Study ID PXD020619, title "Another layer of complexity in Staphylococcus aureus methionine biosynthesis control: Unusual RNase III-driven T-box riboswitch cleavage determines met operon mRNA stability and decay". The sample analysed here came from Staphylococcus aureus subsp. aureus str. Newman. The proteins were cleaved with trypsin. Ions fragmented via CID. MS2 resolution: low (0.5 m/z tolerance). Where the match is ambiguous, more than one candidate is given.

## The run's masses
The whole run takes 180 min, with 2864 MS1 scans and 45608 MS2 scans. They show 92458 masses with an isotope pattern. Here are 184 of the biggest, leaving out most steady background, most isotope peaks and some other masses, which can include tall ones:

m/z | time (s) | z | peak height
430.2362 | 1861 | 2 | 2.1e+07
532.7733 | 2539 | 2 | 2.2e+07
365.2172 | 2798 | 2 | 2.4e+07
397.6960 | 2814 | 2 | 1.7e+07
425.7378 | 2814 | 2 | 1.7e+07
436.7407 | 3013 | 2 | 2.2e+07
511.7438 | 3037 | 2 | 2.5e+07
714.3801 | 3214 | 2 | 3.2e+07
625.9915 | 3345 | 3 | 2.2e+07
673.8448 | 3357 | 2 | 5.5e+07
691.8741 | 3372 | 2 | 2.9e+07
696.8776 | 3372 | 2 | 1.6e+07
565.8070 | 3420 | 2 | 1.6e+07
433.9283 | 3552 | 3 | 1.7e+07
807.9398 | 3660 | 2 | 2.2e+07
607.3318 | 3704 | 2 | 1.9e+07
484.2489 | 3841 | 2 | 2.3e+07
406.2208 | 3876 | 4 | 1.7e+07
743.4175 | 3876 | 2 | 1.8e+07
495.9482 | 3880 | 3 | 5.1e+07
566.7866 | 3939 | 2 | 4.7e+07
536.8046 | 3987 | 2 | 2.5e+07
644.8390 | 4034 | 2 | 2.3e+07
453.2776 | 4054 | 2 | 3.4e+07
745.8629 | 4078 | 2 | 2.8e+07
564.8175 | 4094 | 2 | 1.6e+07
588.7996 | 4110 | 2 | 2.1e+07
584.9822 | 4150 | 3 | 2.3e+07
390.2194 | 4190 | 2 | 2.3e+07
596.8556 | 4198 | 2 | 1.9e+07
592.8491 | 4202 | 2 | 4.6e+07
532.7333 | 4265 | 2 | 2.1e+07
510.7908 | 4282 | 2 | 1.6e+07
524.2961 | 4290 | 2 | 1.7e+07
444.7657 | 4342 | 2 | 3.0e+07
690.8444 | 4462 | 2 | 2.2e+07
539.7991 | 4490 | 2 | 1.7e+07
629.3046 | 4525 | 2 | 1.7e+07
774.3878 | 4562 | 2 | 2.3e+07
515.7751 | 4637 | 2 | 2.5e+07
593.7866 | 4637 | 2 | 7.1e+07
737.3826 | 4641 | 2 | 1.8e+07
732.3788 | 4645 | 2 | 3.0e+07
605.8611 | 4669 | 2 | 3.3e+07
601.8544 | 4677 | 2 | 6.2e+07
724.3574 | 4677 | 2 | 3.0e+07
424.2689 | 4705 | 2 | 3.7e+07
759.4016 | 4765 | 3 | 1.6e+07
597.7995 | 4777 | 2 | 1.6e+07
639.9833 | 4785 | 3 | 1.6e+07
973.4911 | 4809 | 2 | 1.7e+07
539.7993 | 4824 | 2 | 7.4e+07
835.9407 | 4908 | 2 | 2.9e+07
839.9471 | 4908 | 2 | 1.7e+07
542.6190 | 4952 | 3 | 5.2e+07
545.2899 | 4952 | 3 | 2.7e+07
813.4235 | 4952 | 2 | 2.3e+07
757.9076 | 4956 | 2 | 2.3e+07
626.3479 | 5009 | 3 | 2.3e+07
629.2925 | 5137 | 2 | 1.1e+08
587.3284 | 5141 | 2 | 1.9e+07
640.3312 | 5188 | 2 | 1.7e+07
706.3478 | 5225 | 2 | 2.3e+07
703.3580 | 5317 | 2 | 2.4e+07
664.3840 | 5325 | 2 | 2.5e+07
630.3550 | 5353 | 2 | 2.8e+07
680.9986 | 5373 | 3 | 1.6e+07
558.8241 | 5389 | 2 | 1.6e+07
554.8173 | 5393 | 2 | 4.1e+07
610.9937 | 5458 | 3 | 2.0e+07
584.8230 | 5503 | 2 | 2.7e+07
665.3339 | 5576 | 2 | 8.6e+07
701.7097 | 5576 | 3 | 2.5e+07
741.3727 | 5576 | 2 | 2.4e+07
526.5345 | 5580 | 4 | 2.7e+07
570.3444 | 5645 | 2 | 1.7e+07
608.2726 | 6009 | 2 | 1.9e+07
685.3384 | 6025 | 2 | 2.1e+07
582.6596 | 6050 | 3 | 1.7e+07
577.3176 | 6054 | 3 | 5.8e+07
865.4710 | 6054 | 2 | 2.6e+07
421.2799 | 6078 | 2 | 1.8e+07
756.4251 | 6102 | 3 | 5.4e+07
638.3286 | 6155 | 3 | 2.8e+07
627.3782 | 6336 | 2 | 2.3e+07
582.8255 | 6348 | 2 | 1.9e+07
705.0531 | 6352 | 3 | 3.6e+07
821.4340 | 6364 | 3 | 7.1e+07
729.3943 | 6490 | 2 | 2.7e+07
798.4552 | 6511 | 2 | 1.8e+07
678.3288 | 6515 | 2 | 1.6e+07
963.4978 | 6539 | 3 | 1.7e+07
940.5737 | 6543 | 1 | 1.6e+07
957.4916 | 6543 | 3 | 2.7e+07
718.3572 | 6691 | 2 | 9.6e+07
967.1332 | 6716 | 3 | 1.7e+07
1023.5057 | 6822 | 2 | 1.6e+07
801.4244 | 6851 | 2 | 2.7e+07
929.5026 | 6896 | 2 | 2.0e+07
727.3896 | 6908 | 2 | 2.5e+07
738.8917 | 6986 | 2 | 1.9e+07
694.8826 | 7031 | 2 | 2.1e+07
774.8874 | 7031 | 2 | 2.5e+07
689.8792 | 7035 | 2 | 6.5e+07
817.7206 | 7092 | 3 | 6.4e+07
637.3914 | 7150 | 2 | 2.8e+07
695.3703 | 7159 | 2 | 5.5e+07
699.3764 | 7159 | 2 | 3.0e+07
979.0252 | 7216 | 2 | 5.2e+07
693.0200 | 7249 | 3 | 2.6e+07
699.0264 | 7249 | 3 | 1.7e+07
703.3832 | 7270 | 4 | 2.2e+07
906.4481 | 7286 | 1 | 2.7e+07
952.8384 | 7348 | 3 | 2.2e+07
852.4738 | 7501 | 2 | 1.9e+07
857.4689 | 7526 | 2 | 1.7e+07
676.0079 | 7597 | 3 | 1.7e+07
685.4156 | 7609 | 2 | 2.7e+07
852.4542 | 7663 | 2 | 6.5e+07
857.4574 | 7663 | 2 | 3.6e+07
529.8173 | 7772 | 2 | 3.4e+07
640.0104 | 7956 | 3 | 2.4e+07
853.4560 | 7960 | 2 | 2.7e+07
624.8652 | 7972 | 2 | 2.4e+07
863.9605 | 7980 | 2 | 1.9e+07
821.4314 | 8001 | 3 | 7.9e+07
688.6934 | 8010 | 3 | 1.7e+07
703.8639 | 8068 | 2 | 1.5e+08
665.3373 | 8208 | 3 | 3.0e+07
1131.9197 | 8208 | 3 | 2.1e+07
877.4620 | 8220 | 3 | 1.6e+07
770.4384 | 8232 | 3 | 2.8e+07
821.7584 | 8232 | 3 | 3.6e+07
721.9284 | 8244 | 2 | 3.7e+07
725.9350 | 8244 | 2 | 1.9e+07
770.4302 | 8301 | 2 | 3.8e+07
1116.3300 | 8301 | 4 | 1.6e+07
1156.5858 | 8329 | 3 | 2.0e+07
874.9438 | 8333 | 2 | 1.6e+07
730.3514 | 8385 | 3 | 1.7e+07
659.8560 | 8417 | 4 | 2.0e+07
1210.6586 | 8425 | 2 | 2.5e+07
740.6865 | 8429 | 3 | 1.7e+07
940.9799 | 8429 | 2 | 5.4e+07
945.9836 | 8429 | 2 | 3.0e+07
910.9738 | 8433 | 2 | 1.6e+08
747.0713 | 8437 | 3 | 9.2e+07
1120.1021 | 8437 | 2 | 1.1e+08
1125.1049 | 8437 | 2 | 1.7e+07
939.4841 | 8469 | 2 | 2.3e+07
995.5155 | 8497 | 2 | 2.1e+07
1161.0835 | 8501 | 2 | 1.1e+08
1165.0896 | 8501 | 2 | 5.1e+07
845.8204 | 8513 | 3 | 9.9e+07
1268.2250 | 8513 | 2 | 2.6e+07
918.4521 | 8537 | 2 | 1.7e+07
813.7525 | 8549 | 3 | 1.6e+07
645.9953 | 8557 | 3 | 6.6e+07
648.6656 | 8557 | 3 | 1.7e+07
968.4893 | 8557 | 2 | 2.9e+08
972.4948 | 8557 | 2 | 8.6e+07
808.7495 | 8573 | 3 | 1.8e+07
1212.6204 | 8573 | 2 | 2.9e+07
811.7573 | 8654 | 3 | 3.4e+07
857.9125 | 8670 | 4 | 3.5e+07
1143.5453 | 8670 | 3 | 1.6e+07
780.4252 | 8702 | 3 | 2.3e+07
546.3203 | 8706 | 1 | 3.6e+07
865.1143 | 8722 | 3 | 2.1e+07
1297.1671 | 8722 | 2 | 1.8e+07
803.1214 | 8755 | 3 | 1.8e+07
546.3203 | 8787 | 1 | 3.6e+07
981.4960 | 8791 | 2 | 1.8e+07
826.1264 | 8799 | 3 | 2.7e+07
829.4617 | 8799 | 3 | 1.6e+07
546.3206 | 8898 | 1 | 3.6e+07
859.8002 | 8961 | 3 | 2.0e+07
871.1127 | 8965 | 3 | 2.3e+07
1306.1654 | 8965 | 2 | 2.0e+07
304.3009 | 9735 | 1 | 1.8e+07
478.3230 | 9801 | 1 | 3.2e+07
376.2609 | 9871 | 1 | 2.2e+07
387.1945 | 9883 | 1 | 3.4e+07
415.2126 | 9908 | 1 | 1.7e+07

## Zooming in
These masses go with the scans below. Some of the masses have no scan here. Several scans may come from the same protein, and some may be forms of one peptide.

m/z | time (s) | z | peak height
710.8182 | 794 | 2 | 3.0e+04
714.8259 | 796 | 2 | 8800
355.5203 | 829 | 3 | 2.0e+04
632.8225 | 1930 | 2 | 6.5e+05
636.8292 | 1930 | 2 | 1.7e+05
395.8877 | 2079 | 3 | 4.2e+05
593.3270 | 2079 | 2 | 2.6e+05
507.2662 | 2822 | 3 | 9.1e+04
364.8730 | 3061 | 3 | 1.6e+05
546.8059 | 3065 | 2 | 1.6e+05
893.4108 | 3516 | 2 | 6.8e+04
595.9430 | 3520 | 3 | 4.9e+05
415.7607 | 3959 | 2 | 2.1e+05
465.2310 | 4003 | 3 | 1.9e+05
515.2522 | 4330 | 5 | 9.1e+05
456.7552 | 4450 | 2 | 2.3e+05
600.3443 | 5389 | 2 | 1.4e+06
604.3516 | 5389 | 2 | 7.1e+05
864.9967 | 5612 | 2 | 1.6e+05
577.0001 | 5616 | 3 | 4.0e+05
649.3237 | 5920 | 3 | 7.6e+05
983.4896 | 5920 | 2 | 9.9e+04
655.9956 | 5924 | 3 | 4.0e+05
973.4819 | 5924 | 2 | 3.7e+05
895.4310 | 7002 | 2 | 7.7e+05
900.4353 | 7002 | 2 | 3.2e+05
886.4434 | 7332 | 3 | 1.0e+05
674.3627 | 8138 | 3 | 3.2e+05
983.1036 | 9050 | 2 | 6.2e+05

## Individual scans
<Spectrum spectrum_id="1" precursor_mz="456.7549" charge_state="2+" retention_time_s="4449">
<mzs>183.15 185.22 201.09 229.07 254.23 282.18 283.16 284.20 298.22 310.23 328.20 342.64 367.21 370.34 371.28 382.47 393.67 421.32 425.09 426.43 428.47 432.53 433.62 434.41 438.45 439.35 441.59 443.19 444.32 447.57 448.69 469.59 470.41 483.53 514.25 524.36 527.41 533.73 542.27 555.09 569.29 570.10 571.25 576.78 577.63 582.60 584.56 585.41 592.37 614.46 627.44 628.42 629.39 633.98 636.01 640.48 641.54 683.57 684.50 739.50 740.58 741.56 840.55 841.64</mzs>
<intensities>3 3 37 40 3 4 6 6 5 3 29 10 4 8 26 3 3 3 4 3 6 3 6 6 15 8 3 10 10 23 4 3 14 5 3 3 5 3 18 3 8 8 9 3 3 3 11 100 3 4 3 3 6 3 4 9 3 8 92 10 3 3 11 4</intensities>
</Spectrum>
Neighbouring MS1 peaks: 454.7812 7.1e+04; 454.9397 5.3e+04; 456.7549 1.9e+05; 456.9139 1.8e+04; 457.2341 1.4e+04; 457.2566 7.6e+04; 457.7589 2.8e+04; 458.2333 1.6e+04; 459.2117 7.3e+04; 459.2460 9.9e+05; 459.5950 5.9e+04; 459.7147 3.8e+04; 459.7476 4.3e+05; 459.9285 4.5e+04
Top hit: DLVDVSVR[Label:13C(6)15N(4)]
Conf.: 99%
Next best: none
Labelled peaks: 185.22 [y1]; 201.09 [a2]; 229.07 [b2]; 284.20 [y2]; 310.23 [b3-H2O]; 328.20 [b3]; 342.64 [y6++]; 371.28 [y3]; 443.19 [b4]; 447.57 [precursor-H2O++]; 470.41 [y4]; 524.36 [b5-H2O]; 542.27 [b5]; 585.41 [y5]; 629.39 [b6]; 684.50 [y6]

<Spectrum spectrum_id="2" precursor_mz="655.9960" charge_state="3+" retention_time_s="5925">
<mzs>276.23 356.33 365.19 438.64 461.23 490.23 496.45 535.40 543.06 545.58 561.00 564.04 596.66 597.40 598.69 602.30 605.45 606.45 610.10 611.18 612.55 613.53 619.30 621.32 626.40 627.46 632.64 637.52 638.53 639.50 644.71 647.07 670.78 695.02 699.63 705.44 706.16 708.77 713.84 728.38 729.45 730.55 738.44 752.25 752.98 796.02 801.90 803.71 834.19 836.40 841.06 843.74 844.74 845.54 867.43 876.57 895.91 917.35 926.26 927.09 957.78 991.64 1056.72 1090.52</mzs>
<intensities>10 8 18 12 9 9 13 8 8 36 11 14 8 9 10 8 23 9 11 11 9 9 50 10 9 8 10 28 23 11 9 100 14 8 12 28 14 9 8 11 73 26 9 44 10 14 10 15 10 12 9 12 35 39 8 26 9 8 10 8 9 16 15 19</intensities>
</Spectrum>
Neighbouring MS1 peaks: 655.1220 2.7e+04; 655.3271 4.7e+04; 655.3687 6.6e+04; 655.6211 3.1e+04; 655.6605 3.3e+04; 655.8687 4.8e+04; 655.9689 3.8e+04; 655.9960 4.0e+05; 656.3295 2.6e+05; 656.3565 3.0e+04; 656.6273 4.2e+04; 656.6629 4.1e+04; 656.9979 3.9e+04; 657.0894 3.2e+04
Top hit: R[Label:13C(6)15N(4)]QQIYYEVFPFEGNR[Label:13C(6)15N(4)]
Conf.: 99%
Next best: none
Labelled peaks: 356.33 [y3]; 496.45 [b7++]; 545.58 [b8++]; 619.30 [b9++]; 699.63 [b5]; 729.45 [y6]; 730.55 [y6 M+1]; 836.40 [y13++]; 845.54 [b6-NH3]; 876.57 [y7]; 991.64 [b7]; 1090.52 [b8]

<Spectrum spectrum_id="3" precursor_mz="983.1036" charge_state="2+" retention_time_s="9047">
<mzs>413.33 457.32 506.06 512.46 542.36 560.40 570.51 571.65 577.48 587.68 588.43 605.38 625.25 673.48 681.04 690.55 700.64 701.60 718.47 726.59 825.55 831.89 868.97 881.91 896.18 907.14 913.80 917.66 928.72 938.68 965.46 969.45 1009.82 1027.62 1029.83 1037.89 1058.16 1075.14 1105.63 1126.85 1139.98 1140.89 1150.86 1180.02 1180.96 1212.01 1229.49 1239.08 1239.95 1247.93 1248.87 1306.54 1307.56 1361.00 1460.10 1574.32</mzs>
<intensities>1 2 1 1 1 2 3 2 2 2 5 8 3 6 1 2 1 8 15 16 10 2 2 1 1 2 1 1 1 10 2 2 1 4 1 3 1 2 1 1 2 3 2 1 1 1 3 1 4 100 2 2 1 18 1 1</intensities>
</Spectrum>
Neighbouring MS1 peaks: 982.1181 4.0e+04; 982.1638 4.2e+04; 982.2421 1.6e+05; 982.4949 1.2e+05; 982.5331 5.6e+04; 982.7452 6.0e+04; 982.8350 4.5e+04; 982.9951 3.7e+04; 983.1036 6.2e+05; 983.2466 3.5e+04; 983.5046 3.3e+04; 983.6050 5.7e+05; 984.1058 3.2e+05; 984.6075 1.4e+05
Top hit: FMINVLPIVLVPLIVER
Conf.: 99%
Next best: none
Labelled peaks: 588.43 [b5-NH3]; 605.38 [b5]; 701.60 [b6-NH3]; 718.47 [b6]; 726.59 [y6]; 825.55 [y7]; 938.68 [y8]; 1027.62 [b9]; 1037.89 [y9]; 1140.89 [b10]; 1239.95 [b11]; 1247.93 [y11]; 1248.87 [y11 M+1]; 1361.00 [y12]

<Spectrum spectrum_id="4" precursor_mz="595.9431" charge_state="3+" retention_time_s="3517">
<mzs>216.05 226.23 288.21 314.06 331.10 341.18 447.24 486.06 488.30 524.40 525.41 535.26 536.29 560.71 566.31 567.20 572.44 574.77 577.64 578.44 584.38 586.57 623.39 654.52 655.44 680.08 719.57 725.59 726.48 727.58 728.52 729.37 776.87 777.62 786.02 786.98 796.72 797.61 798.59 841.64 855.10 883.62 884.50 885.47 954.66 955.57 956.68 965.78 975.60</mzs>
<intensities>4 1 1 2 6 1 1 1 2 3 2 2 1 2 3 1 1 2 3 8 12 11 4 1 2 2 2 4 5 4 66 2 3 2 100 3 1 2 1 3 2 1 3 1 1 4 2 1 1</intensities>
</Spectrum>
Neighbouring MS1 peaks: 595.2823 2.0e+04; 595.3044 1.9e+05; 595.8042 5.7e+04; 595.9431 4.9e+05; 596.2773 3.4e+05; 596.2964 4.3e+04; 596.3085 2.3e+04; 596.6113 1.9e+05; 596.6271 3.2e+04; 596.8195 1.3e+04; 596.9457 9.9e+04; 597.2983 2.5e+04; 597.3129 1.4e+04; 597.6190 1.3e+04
Top hit: SQDPINGVSHSEWSSR
Conf.: 99%
Next best: none
Labelled peaks: 216.05 [b2]; 314.06 [b3-NH3]; 535.26 [y4]; 566.31 [y10++]; 623.39 [y11++]; 655.44 [b6]; 728.52 [y13++]; 776.87 [y14-H2O++]; 786.02 [y14++]

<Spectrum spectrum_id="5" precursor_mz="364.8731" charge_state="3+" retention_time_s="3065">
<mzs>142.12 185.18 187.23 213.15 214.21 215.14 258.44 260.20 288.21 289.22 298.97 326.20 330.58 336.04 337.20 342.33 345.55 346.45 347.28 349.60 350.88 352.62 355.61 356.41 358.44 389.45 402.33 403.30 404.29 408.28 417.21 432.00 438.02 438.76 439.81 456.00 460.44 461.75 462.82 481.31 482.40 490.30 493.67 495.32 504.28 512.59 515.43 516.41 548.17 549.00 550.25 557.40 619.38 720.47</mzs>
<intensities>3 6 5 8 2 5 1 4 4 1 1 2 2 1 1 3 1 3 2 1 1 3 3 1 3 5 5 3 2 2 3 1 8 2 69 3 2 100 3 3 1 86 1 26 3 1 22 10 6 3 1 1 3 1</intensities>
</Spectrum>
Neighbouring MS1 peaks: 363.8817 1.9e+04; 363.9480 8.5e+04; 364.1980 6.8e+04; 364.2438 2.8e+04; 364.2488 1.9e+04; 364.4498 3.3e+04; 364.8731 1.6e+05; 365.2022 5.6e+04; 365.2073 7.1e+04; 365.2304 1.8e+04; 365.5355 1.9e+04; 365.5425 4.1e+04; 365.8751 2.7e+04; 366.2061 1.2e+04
Top hit: ITAFRDELK
Conf.: 99%
Next best: none
Labelled peaks: 187.23 [a2]; 215.14 [b2]; 260.20 [y2]; 417.21 [b7++]; 439.81 [y7++]; 490.30 [y8++]; 504.28 [y4]

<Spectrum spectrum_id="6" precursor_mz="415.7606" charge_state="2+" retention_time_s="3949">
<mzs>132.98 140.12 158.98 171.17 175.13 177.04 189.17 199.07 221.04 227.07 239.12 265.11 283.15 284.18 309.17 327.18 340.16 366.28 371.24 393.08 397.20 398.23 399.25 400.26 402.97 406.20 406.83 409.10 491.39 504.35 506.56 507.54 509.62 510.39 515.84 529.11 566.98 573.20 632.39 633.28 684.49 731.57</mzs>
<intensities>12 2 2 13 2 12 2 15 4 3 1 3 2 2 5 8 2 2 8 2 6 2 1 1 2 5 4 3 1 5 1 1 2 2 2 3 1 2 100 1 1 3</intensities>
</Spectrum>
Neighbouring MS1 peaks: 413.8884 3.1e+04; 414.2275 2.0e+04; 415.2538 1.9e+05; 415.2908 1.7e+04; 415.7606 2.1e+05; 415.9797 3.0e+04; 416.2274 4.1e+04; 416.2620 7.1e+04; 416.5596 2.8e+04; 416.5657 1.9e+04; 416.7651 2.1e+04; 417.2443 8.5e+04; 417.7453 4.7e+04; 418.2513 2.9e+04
Top hit: VVGAPFIK
Conf.: 99%
Next best: none
Labelled peaks: 171.17 [a2]; 199.07 [b2]; 309.17 [b4-H2O]; 327.18 [b4]; 366.28 [y7++]; 406.20 [b5-H2O]; 406.83 [precursor-H2O++]; 504.35 [y4]; 632.39 [y6]; 633.28 [y6 M+1]; 731.57 [y7]

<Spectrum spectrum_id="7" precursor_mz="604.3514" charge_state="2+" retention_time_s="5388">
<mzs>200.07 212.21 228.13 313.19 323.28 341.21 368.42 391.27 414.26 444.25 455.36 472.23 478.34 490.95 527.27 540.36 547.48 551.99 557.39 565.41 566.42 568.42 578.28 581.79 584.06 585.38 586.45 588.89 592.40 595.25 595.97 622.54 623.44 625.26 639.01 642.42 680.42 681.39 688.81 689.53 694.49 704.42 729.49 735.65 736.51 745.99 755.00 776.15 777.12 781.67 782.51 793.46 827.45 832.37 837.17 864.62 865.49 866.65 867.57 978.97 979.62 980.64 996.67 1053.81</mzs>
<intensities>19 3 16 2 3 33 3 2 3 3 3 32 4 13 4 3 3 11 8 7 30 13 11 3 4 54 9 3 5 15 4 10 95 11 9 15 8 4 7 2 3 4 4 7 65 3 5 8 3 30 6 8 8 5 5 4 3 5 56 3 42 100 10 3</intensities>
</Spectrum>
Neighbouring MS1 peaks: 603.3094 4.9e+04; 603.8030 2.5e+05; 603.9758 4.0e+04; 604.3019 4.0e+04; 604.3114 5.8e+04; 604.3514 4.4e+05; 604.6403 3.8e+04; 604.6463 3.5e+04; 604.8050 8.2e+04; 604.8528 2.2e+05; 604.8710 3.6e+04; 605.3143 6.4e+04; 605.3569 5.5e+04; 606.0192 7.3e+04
Top hit: NILMIGPTGVGK[Label:13C(6)15N(2)]
Conf.: 99%
Next best: none
Labelled peaks: 200.07 [a2]; 212.21 [y2]; 228.13 [b2]; 313.19 [a3]; 323.28 [b3-H2O]; 341.21 [b3]; 368.42 [y4]; 444.25 [a4]; 455.36 [b4-NH3]; 472.23 [b4]; 490.95 [y10++]; 547.48 [y11++]; 557.39 [a5]; 566.42 [y6]; 568.42 [b5-NH3]; 585.38 [b5]; 586.45 [b5 M+1]; 595.25 [precursor-H2O++]; 623.44 [y7]; 642.42 [b6]; 736.51 [y8]; 867.57 [y9]; 979.62 [b10-NH3]; 980.64 [y10]; 996.67 [b10]

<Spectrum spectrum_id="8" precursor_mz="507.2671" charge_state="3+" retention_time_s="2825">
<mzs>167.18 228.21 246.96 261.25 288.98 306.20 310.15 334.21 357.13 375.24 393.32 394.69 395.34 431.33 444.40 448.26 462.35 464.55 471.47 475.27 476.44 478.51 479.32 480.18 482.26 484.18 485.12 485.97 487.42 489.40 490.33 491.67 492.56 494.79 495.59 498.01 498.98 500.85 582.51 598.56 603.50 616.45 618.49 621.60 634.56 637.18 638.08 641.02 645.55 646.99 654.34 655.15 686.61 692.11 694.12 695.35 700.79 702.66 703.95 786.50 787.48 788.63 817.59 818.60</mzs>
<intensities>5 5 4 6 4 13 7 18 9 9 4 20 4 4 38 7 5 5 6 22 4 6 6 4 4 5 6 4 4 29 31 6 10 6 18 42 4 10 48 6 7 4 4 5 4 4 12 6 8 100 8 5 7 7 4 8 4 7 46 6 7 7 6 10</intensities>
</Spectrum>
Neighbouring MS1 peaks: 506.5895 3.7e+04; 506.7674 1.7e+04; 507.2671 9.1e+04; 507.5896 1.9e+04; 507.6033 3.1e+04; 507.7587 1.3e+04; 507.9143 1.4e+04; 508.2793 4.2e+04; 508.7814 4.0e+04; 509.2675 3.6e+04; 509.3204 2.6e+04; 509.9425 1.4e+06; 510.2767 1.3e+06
Top hit: LNEYIVGQNDAKR
Conf.: 99%
Next best: none
Labelled peaks: 228.21 [b2]; 357.13 [b3]; 394.69 [y7++]; 444.40 [y8++]; 489.40 [y4]; 500.85 [y9++]; 582.51 [y10++]; 603.50 [y5]; 638.08 [y11-H2O++]; 646.99 [y11++]; 703.95 [y12++]; 788.63 [y7]

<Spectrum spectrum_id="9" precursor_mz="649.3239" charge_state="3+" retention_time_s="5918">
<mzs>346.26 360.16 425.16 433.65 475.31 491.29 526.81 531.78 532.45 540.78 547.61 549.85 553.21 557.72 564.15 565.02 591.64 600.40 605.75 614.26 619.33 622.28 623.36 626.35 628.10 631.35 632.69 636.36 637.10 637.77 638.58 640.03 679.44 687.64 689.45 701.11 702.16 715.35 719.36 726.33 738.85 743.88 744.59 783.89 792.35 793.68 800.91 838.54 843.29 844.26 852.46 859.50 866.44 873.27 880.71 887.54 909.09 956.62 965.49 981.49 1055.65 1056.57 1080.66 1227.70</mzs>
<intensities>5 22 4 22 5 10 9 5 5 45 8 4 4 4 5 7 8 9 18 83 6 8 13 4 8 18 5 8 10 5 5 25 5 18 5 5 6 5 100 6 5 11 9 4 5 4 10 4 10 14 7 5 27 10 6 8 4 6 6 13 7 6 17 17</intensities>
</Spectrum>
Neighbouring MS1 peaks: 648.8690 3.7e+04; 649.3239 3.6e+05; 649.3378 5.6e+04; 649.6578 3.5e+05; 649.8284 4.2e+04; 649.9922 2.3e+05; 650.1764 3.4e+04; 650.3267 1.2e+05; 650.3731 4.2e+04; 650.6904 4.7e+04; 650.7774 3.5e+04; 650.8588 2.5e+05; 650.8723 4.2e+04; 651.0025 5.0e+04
Top hit: RQQIYYEVFPFEGNR
Conf.: 99%
Next best: none
Labelled peaks: 346.26 [y3]; 360.16 [y6++]; 433.65 [y7++]; 475.31 [y4]; 491.29 [b7++]; 540.78 [b8++]; 547.61 [y9++]; 614.26 [b9++]; 622.28 [y5]; 689.45 [b5]; 719.36 [y6]; 800.91 [b12++]; 852.46 [b6]; 866.44 [y7]; 965.49 [y8]; 981.49 [b7]; 1080.66 [b8]; 1227.70 [b9]

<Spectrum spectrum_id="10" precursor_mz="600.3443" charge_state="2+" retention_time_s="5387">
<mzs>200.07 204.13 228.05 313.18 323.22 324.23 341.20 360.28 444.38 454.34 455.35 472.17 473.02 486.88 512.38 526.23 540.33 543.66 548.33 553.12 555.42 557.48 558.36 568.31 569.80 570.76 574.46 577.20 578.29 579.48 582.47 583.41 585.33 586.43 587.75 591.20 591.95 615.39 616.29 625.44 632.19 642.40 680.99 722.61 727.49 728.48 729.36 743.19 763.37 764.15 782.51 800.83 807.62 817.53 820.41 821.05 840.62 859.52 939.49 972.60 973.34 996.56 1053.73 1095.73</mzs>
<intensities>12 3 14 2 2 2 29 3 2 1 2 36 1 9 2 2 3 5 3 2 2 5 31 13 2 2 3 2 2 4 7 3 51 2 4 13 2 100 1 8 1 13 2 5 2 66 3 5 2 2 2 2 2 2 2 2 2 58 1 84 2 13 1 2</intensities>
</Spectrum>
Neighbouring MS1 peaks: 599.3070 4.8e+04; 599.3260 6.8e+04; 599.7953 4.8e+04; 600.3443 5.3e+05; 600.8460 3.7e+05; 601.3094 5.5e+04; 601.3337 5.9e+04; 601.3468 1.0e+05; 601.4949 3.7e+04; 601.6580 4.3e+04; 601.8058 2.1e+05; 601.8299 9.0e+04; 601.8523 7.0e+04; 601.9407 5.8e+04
Against scan 7, the neutral mass is about 8.01 Da lighter. The peaks in common include scan 7's b2, b3, b4, b5, b6 and b10. Shifted by that mass: that scan's y2 to 204.13, y4 to 360.28, y6 to 558.36, y7 to 615.39, y8 to 728.48.
Top hit: NILMIGPTGVGK
Conf.: 99%
Next best: none
Labelled peaks: 200.07 [a2]; 204.13 [y2]; 228.05 [b2]; 323.22 [b3-H2O]; 341.20 [b3]; 360.28 [y4]; 455.35 [b4-NH3]; 472.17 [b4]; 473.02 [b4 M+1]; 486.88 [y10++]; 540.33 [y6-H2O]; 557.48 [a5]; 558.36 [y6]; 568.31 [b5-NH3]; 585.33 [b5]; 586.43 [b5 M+1]; 591.20 [precursor-H2O++]; 615.39 [y7]; 616.29 [y7 M+1]; 625.44 [b6-NH3]; 642.40 [b6]; 728.48 [y8]; 729.36 [y8 M+1]; 840.62 [b8]; 859.52 [y9]; 972.60 [y10]; 996.56 [b10]

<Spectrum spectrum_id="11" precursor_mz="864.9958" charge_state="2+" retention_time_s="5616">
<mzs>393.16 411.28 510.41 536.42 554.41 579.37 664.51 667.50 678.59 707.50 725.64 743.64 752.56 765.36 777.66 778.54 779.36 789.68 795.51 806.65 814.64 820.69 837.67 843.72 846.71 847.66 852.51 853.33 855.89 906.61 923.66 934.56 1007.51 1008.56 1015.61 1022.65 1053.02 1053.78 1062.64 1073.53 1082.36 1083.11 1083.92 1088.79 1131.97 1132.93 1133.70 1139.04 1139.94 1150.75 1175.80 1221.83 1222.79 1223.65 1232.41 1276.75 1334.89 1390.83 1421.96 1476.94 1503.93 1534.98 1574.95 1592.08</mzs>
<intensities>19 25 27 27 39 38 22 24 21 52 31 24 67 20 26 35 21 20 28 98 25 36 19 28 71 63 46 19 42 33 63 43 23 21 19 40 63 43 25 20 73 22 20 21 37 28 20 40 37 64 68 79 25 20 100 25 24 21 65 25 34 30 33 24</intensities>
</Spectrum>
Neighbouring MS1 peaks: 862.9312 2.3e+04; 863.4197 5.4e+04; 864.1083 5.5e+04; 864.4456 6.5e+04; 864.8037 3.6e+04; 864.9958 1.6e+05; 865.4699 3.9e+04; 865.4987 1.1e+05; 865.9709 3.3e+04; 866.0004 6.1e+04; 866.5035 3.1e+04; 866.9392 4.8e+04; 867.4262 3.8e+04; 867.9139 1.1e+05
Top hit: HGLSLAQVQQITNLAK[Label:13C(6)15N(2)]
Conf.: 99%
Next best: none
Labelled peaks: 536.42 [y5-H2O]; 554.41 [y5]; 579.37 [b6]; 667.50 [y6]; 707.50 [b7]; 752.56 [b14++]; 777.66 [y7-H2O]; 795.51 [y7]; 806.65 [b8]; 855.89 [precursor-H2O++]; 923.66 [y8]; 934.56 [b9]; 1022.65 [y9]; 1062.64 [b10]; 1150.75 [y10]; 1175.80 [b11]; 1221.83 [y11]; 1222.79 [y11 M+1]; 1276.75 [b12]; 1334.89 [y12]; 1390.83 [b13]; 1421.96 [y13]; 1503.93 [b14]; 1534.98 [y14]; 1574.95 [b15]; 1592.08 [y15]

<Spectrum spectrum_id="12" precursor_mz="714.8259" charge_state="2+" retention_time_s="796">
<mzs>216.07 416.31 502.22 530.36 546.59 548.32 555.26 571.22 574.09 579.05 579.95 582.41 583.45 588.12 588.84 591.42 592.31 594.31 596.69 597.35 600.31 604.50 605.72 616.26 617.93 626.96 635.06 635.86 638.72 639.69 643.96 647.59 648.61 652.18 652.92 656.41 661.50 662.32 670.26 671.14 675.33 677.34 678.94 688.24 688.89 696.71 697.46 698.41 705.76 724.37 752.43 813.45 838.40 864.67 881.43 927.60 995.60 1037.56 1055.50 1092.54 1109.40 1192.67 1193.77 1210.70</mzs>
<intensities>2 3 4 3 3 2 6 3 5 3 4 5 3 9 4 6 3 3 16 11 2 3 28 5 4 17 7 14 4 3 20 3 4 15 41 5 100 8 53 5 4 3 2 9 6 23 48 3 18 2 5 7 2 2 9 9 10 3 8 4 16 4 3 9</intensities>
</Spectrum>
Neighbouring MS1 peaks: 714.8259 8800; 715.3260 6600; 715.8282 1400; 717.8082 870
Top hit: SASQQNK[Label:13C(6)15N(2)]ENNTEA
Conf.: 99%
Next best: none
Labelled peaks: 416.31 [y4-H2O]; 502.22 [b5]; 530.36 [y5-H2O]; 548.32 [y5]; 616.26 [b6]; 626.96 [y11-H2O++]; 635.86 [y11++]; 661.50 [b12-H2O++]; 670.26 [b12++]; 677.34 [y6]; 705.76 [precursor-H2O++]; 752.43 [b7]; 813.45 [y7]; 881.43 [b8]; 927.60 [y8]; 995.60 [b9]; 1037.56 [y9-H2O]; 1055.50 [y9]; 1092.54 [b10-NH3]; 1109.40 [b10]; 1192.67 [b11-H2O]; 1193.77 [b11-H2O M+1]; 1210.70 [b11]

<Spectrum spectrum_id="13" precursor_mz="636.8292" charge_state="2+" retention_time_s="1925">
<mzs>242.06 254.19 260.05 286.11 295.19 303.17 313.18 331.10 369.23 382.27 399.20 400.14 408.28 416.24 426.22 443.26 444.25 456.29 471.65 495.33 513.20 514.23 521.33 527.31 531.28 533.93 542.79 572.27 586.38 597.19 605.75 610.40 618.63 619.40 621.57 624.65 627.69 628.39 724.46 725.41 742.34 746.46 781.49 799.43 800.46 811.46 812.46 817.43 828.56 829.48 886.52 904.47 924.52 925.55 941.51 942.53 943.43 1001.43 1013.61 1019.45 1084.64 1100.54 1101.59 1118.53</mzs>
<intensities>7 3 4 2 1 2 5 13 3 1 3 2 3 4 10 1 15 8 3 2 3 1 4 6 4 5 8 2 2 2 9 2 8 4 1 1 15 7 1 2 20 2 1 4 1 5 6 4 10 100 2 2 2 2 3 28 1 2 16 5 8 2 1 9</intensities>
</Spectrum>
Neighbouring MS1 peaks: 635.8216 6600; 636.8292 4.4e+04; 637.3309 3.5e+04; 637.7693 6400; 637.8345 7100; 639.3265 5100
Top hit: TSAAISNTASDVK[Label:13C(6)15N(2)]
Conf.: 99%
Next best: none
Labelled peaks: 242.06 [b3-H2O]; 254.19 [y2]; 260.05 [b3]; 303.17 [a4]; 313.18 [b4-H2O]; 331.10 [b4]; 369.23 [y3]; 416.24 [a5]; 426.22 [b5-H2O]; 444.25 [b5]; 456.29 [y4]; 513.20 [b6-H2O]; 527.31 [y5]; 531.28 [b6]; 542.79 [y11++]; 627.69 [precursor-H2O++]; 742.34 [y7]; 746.46 [b8]; 799.43 [b9-H2O]; 811.46 [y8-H2O]; 812.46 [y8-NH3]; 817.43 [b9]; 829.48 [y8]; 904.47 [b10]; 942.53 [y9]; 943.43 [y9 M+1]; 1013.61 [y10]; 1019.45 [b11]; 1084.64 [y11]; 1100.54 [b12-H2O]; 1118.53 [b12]

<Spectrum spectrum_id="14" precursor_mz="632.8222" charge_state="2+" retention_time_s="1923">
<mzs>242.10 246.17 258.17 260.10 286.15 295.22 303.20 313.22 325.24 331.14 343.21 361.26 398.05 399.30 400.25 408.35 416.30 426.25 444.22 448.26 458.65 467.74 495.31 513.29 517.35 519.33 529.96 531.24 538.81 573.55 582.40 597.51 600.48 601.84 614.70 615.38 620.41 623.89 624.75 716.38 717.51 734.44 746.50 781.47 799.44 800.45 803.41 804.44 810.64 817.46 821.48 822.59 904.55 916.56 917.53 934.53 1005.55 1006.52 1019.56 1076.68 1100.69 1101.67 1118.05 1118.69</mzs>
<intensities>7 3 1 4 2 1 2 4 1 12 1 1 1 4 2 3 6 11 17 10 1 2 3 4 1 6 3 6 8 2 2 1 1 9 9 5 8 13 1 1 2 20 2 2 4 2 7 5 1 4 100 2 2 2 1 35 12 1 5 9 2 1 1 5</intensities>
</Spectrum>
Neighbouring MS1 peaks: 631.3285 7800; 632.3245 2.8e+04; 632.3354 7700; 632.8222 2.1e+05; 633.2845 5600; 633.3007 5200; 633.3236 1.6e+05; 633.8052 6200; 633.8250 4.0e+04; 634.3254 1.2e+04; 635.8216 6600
Against scan 13, this peptide measures about 8.01 Da lighter. The peaks in common include that scan's b3, b4, b5, b6, b8, b9, b11 and b12. Shifted by that mass: scan 13's y2 to 246.17, y3 to 361.26, y4 to 448.26, y5 to 519.33, y7 to 734.44.
Top hit: TSAAISNTASDVK
Conf.: 99%
Next best: none
Labelled peaks: 242.10 [b3-H2O]; 246.17 [y2]; 260.10 [b3]; 313.22 [b4-H2O]; 331.14 [b4]; 361.26 [y3]; 416.30 [a5]; 426.25 [b5-H2O]; 444.22 [b5]; 448.26 [y4]; 513.29 [b6-H2O]; 519.33 [y5]; 529.96 [y11-H2O++]; 531.24 [b6]; 538.81 [y11++]; 620.41 [y6]; 623.89 [precursor-H2O++]; 717.51 [y7-NH3]; 734.44 [y7]; 746.50 [b8]; 799.44 [b9-H2O]; 803.41 [y8-H2O]; 817.46 [b9]; 821.48 [y8]; 822.59 [y8 M+1]; 934.53 [y9]; 1005.55 [y10]; 1006.52 [y10 M+1]; 1019.56 [b11]; 1076.68 [y11]; 1118.69 [b12]

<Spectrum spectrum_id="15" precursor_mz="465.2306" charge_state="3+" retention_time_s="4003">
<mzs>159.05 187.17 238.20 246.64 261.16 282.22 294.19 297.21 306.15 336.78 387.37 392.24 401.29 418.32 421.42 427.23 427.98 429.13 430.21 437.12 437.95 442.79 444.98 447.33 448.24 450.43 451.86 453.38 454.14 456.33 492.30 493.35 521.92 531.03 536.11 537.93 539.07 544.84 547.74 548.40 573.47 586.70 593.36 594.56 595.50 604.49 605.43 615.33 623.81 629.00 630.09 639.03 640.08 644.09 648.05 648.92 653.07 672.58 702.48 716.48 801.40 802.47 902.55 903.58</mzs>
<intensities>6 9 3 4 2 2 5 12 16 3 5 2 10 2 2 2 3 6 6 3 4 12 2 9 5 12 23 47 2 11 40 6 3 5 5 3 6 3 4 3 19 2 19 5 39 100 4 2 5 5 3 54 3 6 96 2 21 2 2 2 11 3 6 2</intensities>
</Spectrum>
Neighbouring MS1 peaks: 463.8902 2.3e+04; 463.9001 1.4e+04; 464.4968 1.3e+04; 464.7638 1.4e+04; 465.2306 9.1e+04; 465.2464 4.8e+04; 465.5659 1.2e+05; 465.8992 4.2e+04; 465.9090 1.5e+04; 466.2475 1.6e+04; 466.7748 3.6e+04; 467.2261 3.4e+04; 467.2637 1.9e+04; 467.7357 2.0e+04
Top hit: VSLKEDETWMR
Conf.: 99%
Next best: none
Labelled peaks: 187.17 [b2]; 282.22 [b3-H2O]; 297.21 [y4++]; 306.15 [y2]; 336.78 [b6++]; 401.29 [b7++]; 442.79 [b8-H2O++]; 451.86 [b8++]; 492.30 [y3]; 493.35 [y3 M+1]; 544.84 [b9++]; 593.36 [y4]; 594.56 [y4 M+1]; 595.50 [y9-H2O++]; 604.49 [y9++]; 639.03 [y10-H2O++]; 648.05 [y10++]; 801.40 [b7]; 802.47 [b7 M+1]; 902.55 [b8]; 903.58 [b8 M+1]

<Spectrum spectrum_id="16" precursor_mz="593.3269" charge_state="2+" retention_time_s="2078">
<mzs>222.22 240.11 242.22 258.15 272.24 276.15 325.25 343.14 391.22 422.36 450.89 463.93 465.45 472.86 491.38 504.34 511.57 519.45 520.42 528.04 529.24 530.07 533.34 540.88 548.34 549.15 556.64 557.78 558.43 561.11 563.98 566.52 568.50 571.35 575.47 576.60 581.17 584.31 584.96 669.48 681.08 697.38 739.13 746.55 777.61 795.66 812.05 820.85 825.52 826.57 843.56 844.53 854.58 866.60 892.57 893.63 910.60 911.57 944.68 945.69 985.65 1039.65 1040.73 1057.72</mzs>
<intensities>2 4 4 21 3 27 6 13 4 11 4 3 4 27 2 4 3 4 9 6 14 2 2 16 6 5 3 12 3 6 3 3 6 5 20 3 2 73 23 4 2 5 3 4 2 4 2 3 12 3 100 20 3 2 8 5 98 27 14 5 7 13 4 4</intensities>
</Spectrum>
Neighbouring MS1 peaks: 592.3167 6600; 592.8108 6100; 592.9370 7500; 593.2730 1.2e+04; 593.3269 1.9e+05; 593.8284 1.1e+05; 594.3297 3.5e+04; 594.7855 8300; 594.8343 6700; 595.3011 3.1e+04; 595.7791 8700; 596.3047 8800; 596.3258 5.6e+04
Top hit: AGLTPNKLDEK
Conf.: 99%
Next best: none
Labelled peaks: 242.22 [b3]; 258.15 [y2-H2O]; 276.15 [y2]; 325.25 [b4-H2O]; 343.14 [b4]; 391.22 [y3]; 422.36 [b5-H2O or y7++]; 472.86 [y8++]; 504.34 [y4]; 520.42 [b10++ or y9-H2O++]; 557.78 [y10++]; 584.31 [precursor-H2O++]; 746.55 [y6]; 777.61 [b8-H2O]; 795.66 [b8]; 825.52 [y7-H2O]; 843.56 [y7]; 844.53 [y7 M+1]; 892.57 [b9-H2O]; 910.60 [b9]; 911.57 [b9 M+1]; 944.68 [y8]; 945.69 [y8 M+1]; 1039.65 [b10]; 1057.72 [y9]

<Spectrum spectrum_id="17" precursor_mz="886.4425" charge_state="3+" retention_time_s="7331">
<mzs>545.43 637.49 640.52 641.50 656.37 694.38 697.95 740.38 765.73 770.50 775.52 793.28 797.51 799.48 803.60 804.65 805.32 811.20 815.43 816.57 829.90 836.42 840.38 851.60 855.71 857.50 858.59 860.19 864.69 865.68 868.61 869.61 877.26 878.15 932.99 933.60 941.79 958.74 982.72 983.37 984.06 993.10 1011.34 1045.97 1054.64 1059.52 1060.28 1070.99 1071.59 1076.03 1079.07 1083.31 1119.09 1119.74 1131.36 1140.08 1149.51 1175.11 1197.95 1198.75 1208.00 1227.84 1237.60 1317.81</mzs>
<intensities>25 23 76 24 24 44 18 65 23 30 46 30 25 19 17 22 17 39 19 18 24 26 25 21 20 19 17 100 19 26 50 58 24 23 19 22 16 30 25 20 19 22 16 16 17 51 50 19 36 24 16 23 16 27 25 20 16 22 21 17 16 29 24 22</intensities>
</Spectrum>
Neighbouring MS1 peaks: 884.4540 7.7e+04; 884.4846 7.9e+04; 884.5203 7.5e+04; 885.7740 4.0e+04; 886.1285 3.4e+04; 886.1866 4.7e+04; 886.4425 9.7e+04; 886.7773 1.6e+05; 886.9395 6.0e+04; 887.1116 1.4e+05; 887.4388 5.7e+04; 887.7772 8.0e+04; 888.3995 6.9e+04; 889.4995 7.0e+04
Top hit: AIENISFDIYKGETLGLVGESGC[Carbamidomethyl]GK
Conf.: 90%
Next best: none
Labelled peaks: 637.49 [y6]; 694.38 [y7]; 775.52 [b7]; 793.28 [y8]; 932.99 [b17++ or y18-H2O++]; 982.72 [b18++]; 1011.34 [b19++]; 1119.09 [b21++]; 1227.84 [b23++]

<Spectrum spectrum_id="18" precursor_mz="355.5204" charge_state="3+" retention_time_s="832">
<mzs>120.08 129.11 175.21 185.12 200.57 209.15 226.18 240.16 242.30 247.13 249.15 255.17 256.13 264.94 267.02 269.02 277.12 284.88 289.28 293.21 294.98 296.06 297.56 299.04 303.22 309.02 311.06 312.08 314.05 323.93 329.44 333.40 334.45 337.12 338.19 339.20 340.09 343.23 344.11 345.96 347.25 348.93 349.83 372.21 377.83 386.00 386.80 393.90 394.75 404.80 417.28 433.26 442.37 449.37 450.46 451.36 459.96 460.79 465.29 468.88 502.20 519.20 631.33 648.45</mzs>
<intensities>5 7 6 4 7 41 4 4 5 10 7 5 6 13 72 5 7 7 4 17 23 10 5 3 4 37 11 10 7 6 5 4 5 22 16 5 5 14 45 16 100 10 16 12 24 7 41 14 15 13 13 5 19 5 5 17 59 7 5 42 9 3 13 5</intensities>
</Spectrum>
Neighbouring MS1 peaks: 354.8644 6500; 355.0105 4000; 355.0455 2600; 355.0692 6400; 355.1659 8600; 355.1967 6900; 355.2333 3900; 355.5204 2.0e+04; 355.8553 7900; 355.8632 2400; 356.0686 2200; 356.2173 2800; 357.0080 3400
Top hit: KQDFENKR
Conf.: 99%
Next best: none
Labelled peaks: 120.08 [imm F]; 175.21 [y1]; 209.15 [y3++]; 240.16 [b2-NH3]; 303.22 [y2]; 344.11 [a3]; 347.25 [y5++]; 349.83 [precursor-H2O+++]; 372.21 [b3]; 404.80 [y6++]; 417.28 [y3]; 468.88 [y7++]; 519.20 [b4]; 648.45 [b5]

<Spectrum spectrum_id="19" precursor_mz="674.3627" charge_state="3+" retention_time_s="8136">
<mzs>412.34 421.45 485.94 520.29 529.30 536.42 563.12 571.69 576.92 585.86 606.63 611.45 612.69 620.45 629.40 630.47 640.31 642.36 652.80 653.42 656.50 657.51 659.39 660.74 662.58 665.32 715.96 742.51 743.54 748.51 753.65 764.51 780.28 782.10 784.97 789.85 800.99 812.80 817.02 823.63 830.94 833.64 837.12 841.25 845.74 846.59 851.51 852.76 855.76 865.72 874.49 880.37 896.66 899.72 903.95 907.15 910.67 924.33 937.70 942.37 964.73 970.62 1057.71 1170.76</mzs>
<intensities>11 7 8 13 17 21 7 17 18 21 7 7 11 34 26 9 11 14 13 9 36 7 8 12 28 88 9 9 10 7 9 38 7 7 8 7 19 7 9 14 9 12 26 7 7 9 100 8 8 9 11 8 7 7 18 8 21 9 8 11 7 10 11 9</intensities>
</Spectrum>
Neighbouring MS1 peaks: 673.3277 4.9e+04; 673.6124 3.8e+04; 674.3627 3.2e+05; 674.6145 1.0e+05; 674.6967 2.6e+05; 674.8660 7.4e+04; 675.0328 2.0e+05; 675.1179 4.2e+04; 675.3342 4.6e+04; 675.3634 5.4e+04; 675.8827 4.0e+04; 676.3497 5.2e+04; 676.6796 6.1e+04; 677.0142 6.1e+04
Top hit: FPIRVELDSLSVEDFVR
Conf.: 99%
Next best: none
Labelled peaks: 421.45 [y3]; 485.94 [b8++]; 529.30 [b9++]; 536.42 [y4]; 576.92 [b10-H2O++]; 585.86 [b10++]; 620.45 [b11-H2O++]; 629.40 [b11++]; 640.31 [y11++]; 665.32 [y5]; 742.51 [b6]; 743.54 [b13++]; 764.51 [y6]; 800.99 [b14++]; 851.51 [y7]; 855.76 [b7]; 865.72 [b15-H2O++]; 874.49 [b15++]; 924.33 [b16++]; 937.70 [y16++]; 964.73 [y8]; 970.62 [b8]; 1057.71 [b9]; 1170.76 [b10]

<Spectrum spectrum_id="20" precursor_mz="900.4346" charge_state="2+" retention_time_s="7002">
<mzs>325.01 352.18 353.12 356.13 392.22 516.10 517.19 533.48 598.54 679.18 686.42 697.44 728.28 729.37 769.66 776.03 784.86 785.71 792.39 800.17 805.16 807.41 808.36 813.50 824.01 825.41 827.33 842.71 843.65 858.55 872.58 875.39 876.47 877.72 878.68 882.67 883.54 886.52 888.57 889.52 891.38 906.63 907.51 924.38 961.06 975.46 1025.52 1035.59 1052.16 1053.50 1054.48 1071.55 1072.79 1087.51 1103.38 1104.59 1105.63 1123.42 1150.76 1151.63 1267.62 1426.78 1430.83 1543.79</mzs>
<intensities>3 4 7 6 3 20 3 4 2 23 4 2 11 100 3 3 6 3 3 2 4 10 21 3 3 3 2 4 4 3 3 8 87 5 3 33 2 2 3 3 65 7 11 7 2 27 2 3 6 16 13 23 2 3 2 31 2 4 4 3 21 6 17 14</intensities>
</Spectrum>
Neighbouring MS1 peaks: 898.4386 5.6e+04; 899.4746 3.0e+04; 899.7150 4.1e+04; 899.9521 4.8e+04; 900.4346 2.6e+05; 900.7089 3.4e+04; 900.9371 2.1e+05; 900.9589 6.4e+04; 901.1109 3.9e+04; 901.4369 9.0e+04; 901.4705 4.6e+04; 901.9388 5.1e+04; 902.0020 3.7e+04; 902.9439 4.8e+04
Relative to scan 2, the neutral mass is about 166.11 Da lighter. Recurring here: that scan's y3, y6 and y7. Moved by the same mass: that scan's b7 to 825.41 (b6 here), b8 to 924.38 (b7 here).
Top hit: QQIYYEVFPFEGNR[Label:13C(6)15N(4)]
Conf.: 99%
Next best: none
Labelled peaks: 352.18 [b3-H2O]; 353.12 [b3-NH3]; 356.13 [y3]; 729.37 [y6]; 807.41 [b6-H2O]; 808.36 [b6-NH3]; 825.41 [b6]; 858.55 [y7-H2O]; 876.47 [y7]; 891.38 [precursor-H2O++]; 907.51 [b7-NH3]; 924.38 [b7]; 975.46 [y8]; 1053.50 [b8-H2O]; 1071.55 [b8]; 1087.51 [y9-NH3]; 1104.59 [y9]; 1105.63 [y9 M+1]; 1267.62 [y10]; 1426.78 [b11-H2O]; 1430.83 [y11]; 1543.79 [y12]

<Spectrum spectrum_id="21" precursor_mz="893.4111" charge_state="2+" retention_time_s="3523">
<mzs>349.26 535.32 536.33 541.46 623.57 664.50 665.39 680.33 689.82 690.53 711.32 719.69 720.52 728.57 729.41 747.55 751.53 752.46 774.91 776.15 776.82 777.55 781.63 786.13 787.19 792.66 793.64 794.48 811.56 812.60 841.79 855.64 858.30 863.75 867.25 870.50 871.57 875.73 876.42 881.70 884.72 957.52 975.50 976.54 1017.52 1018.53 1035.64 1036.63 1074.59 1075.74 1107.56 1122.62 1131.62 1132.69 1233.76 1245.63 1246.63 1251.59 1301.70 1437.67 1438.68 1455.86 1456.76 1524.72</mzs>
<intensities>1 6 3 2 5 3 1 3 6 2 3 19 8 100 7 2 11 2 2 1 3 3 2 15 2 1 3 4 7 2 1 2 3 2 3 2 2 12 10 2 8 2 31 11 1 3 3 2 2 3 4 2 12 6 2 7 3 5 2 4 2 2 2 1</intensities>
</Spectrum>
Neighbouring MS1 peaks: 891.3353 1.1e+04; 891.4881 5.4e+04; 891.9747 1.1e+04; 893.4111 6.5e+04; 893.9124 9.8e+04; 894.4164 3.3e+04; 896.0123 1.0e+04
The same neutral mass as scan 4, in a different charge state and at about the same time. The peaks in common include scan 4's y4, y11++, y13++ and y14++.
Top hit: SQDPINGVSHSEWSSR
Conf.: 99%
Next best: none
Labelled peaks: 349.26 [y3]; 535.32 [y4]; 536.33 [y4 M+1]; 623.57 [y11++]; 664.50 [y5]; 665.39 [y5 M+1]; 719.69 [y13-H2O++ or b13++]; 728.57 [y13++]; 751.53 [y6]; 752.46 [y6 M+1]; 786.13 [y14++]; 794.48 [b8-NH3]; 811.56 [b8]; 812.60 [b8 M+1]; 957.52 [y8-H2O]; 975.50 [y8]; 976.54 [y8 M+1]; 1017.52 [b10-H2O]; 1018.53 [b10-NH3]; 1035.64 [b10]; 1036.63 [b10 M+1]; 1122.62 [b11]; 1131.62 [y10]; 1132.69 [y10 M+1]; 1245.63 [y11]; 1246.63 [y11 M+1]; 1251.59 [b12]; 1437.67 [b13]; 1455.86 [y13]; 1456.76 [y13 M+1]; 1524.72 [b14]

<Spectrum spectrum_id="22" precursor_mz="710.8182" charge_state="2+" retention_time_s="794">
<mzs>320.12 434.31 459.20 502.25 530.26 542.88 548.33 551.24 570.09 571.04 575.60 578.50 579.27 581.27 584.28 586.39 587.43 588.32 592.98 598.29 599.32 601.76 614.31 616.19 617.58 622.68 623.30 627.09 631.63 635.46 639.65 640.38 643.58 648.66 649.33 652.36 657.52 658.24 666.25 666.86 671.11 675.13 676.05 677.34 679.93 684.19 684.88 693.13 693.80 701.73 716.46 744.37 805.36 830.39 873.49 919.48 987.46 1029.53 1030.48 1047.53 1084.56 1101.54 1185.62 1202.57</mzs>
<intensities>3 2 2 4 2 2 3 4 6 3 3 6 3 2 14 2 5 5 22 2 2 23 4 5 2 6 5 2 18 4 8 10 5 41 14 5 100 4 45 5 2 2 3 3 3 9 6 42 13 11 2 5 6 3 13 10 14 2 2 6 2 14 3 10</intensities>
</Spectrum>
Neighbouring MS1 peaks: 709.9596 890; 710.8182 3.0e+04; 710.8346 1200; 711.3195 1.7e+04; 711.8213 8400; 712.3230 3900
Against scan 12, this peptide measures about 8.02 Da lighter. The peaks in common include that scan's b5, b6, y5 and y6. Moved by the same mass: that scan's b7 to 744.37, b8 to 873.49, b9 to 987.46, b10 to 1101.54, b11 to 1202.57.
Top hit: SASQQNKENNTEA
Conf.: 99%
Next best: none
Labelled peaks: 320.12 [y3]; 434.31 [y4]; 502.25 [b5]; 548.33 [y5]; 592.98 [b11-H2O++]; 598.29 [b6-H2O]; 599.32 [b6-NH3]; 601.76 [b11++]; 616.19 [b6]; 657.52 [b12-H2O++]; 666.25 [b12++]; 677.34 [y6]; 701.73 [precursor-H2O++]; 744.37 [b7]; 805.36 [y7]; 873.49 [b8]; 919.48 [y8]; 987.46 [b9]; 1029.53 [y9-H2O]; 1047.53 [y9]; 1084.56 [b10-NH3]; 1101.54 [b10]; 1185.62 [b11-NH3]; 1202.57 [b11]

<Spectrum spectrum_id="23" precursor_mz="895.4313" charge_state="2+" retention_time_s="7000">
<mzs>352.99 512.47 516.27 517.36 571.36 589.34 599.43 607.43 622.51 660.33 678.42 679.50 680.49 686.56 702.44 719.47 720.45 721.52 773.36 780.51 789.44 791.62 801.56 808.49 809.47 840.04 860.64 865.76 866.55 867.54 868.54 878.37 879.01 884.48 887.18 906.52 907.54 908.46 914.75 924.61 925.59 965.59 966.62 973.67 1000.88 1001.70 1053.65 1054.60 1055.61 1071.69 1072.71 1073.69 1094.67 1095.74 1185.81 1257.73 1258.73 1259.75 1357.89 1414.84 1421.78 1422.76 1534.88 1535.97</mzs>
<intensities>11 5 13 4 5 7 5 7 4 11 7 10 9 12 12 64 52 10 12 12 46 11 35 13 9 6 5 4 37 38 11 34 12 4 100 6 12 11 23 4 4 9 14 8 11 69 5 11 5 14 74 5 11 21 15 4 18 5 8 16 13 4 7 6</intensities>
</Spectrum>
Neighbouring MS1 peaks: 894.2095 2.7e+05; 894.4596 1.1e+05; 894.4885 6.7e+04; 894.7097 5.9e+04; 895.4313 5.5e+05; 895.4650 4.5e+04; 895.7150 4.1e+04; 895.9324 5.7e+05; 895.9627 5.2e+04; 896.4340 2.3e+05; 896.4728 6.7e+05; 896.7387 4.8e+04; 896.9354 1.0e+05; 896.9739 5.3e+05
Against scan 20, the neutral mass is about 10.01 Da lighter. Recurring here: that scan's b7 and b8. Shifted by that mass: that scan's y6 to 719.47, y7 to 866.55, y8 to 965.59, y9 to 1094.67, y10 to 1257.73.
Top hit: QQIYYEVFPFEGNR
Conf.: 90%
Next best: none
Labelled peaks: 516.27 [b4-NH3]; 517.36 [b4-NH3 M+1]; 622.51 [y5]; 678.42 [b5-H2O]; 679.50 [b5-NH3]; 719.47 [y6]; 808.49 [b6-NH3]; 809.47 [b6-NH3 M+1]; 866.55 [y7]; 906.52 [b7-H2O]; 907.54 [b7-NH3]; 924.61 [b7]; 965.59 [y8]; 1053.65 [b8-H2O]; 1054.60 [b8-NH3]; 1055.61 [b8-NH3 M+1]; 1071.69 [b8]; 1094.67 [y9]; 1257.73 [y10]

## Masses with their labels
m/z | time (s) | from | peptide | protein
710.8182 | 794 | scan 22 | SASQQNKENNTEA | Uncharacterized protein (A0A0H3K7G8)
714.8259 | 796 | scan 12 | SASQQNK[Label:13C(6)15N(2)]ENNTEA | Uncharacterized protein (A0A0H3K7G8)
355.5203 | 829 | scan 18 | KQDFENKR | Uncharacterized protein (A0A0H3K7G8)
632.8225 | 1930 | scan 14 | TSAAISNTASDVK | Uncharacterized protein (A0A0H3K7G8)
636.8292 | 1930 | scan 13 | TSAAISNTASDVK[Label:13C(6)15N(2)] | Uncharacterized protein (A0A0H3K7G8)
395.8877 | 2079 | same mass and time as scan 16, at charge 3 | AGLTPNKLDEK | Uncharacterized protein (A0A0H3K7G8)
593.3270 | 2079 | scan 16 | AGLTPNKLDEK | Uncharacterized protein (A0A0H3K7G8)
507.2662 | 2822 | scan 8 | LNEYIVGQNDAKR | hslU
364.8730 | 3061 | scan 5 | ITAFRDELK | Haloacid dehalogenase-like hydrolase (A0A0H3K9Q4)
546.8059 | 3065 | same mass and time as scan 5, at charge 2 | ITAFRDELK | Haloacid dehalogenase-like hydrolase (A0A0H3K9Q4)
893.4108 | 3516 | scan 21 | SQDPINGVSHSEWSSR | Haloacid dehalogenase-like hydrolase (A0A0H3K9Q4)
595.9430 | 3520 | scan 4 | SQDPINGVSHSEWSSR | Haloacid dehalogenase-like hydrolase (A0A0H3K9Q4)
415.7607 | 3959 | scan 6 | VVGAPFIK | hslU
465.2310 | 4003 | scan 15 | VSLKEDETWMR | Haloacid dehalogenase-like hydrolase (A0A0H3K9Q4)
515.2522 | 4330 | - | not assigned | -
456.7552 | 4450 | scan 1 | DLVDVSVR[Label:13C(6)15N(4)] | hslU
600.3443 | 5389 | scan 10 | NILMIGPTGVGK | hslU
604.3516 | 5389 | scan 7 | NILMIGPTGVGK[Label:13C(6)15N(2)] | hslU
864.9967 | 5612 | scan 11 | HGLSLAQVQQITNLAK[Label:13C(6)15N(2)] | Haloacid dehalogenase-like hydrolase (A0A0H3K9Q4)
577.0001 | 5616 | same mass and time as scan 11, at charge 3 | HGLSLAQVQQITNLAK[Label:13C(6)15N(2)] | Haloacid dehalogenase-like hydrolase (A0A0H3K9Q4)
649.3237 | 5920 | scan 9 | RQQIYYEVFPFEGNR | Haloacid dehalogenase-like hydrolase (A0A0H3K9Q4)
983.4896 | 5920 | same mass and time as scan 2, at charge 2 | R[Label:13C(6)15N(4)]QQIYYEVFPFEGNR[Label:13C(6)15N(4)] | Haloacid dehalogenase-like hydrolase (A0A0H3K9Q4)
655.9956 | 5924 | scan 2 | R[Label:13C(6)15N(4)]QQIYYEVFPFEGNR[Label:13C(6)15N(4)] | Haloacid dehalogenase-like hydrolase (A0A0H3K9Q4)
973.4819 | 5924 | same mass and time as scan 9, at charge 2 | RQQIYYEVFPFEGNR | Haloacid dehalogenase-like hydrolase (A0A0H3K9Q4)
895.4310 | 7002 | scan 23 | QQIYYEVFPFEGNR | Haloacid dehalogenase-like hydrolase (A0A0H3K9Q4)
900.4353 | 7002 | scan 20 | QQIYYEVFPFEGNR[Label:13C(6)15N(4)] | Haloacid dehalogenase-like hydrolase (A0A0H3K9Q4)
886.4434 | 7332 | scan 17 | AIENISFDIYKGETLGLVGESGC[Carbamidomethyl]GK | oppF
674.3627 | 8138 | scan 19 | FPIRVELDSLSVEDFVR | hslU
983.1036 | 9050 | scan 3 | FMINVLPIVLVPLIVER | Uncharacterized protein (A0A0H3K7G8)

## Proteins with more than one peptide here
- Scans 1, 6, 7, 8, 10 and 19: 5 peptides of ATP-dependent protease ATPase subunit HslU (hslU, A6QGF4). These scans cover residues 17-29, 56-67, 77-84, 106-113 and 350-366 of its 467 residues.
- Scans 2, 4, 5, 9, 11, 15, 20, 21 and 23: 6 peptides of Haloacid dehalogenase-like hydrolase (NWMN_2054, A0A0H3K9Q4). These scans cover residues 82-123, 128-143 and 175-183 of its 285 residues.
- Scans 3, 12, 13, 14, 16, 18 and 22: 5 peptides of Uncharacterized protein (NWMN_0651, A0A0H3K7G8). These scans cover residues 9-25, 48-60, 67-74, 146-156 and 215-227 of its 227 residues.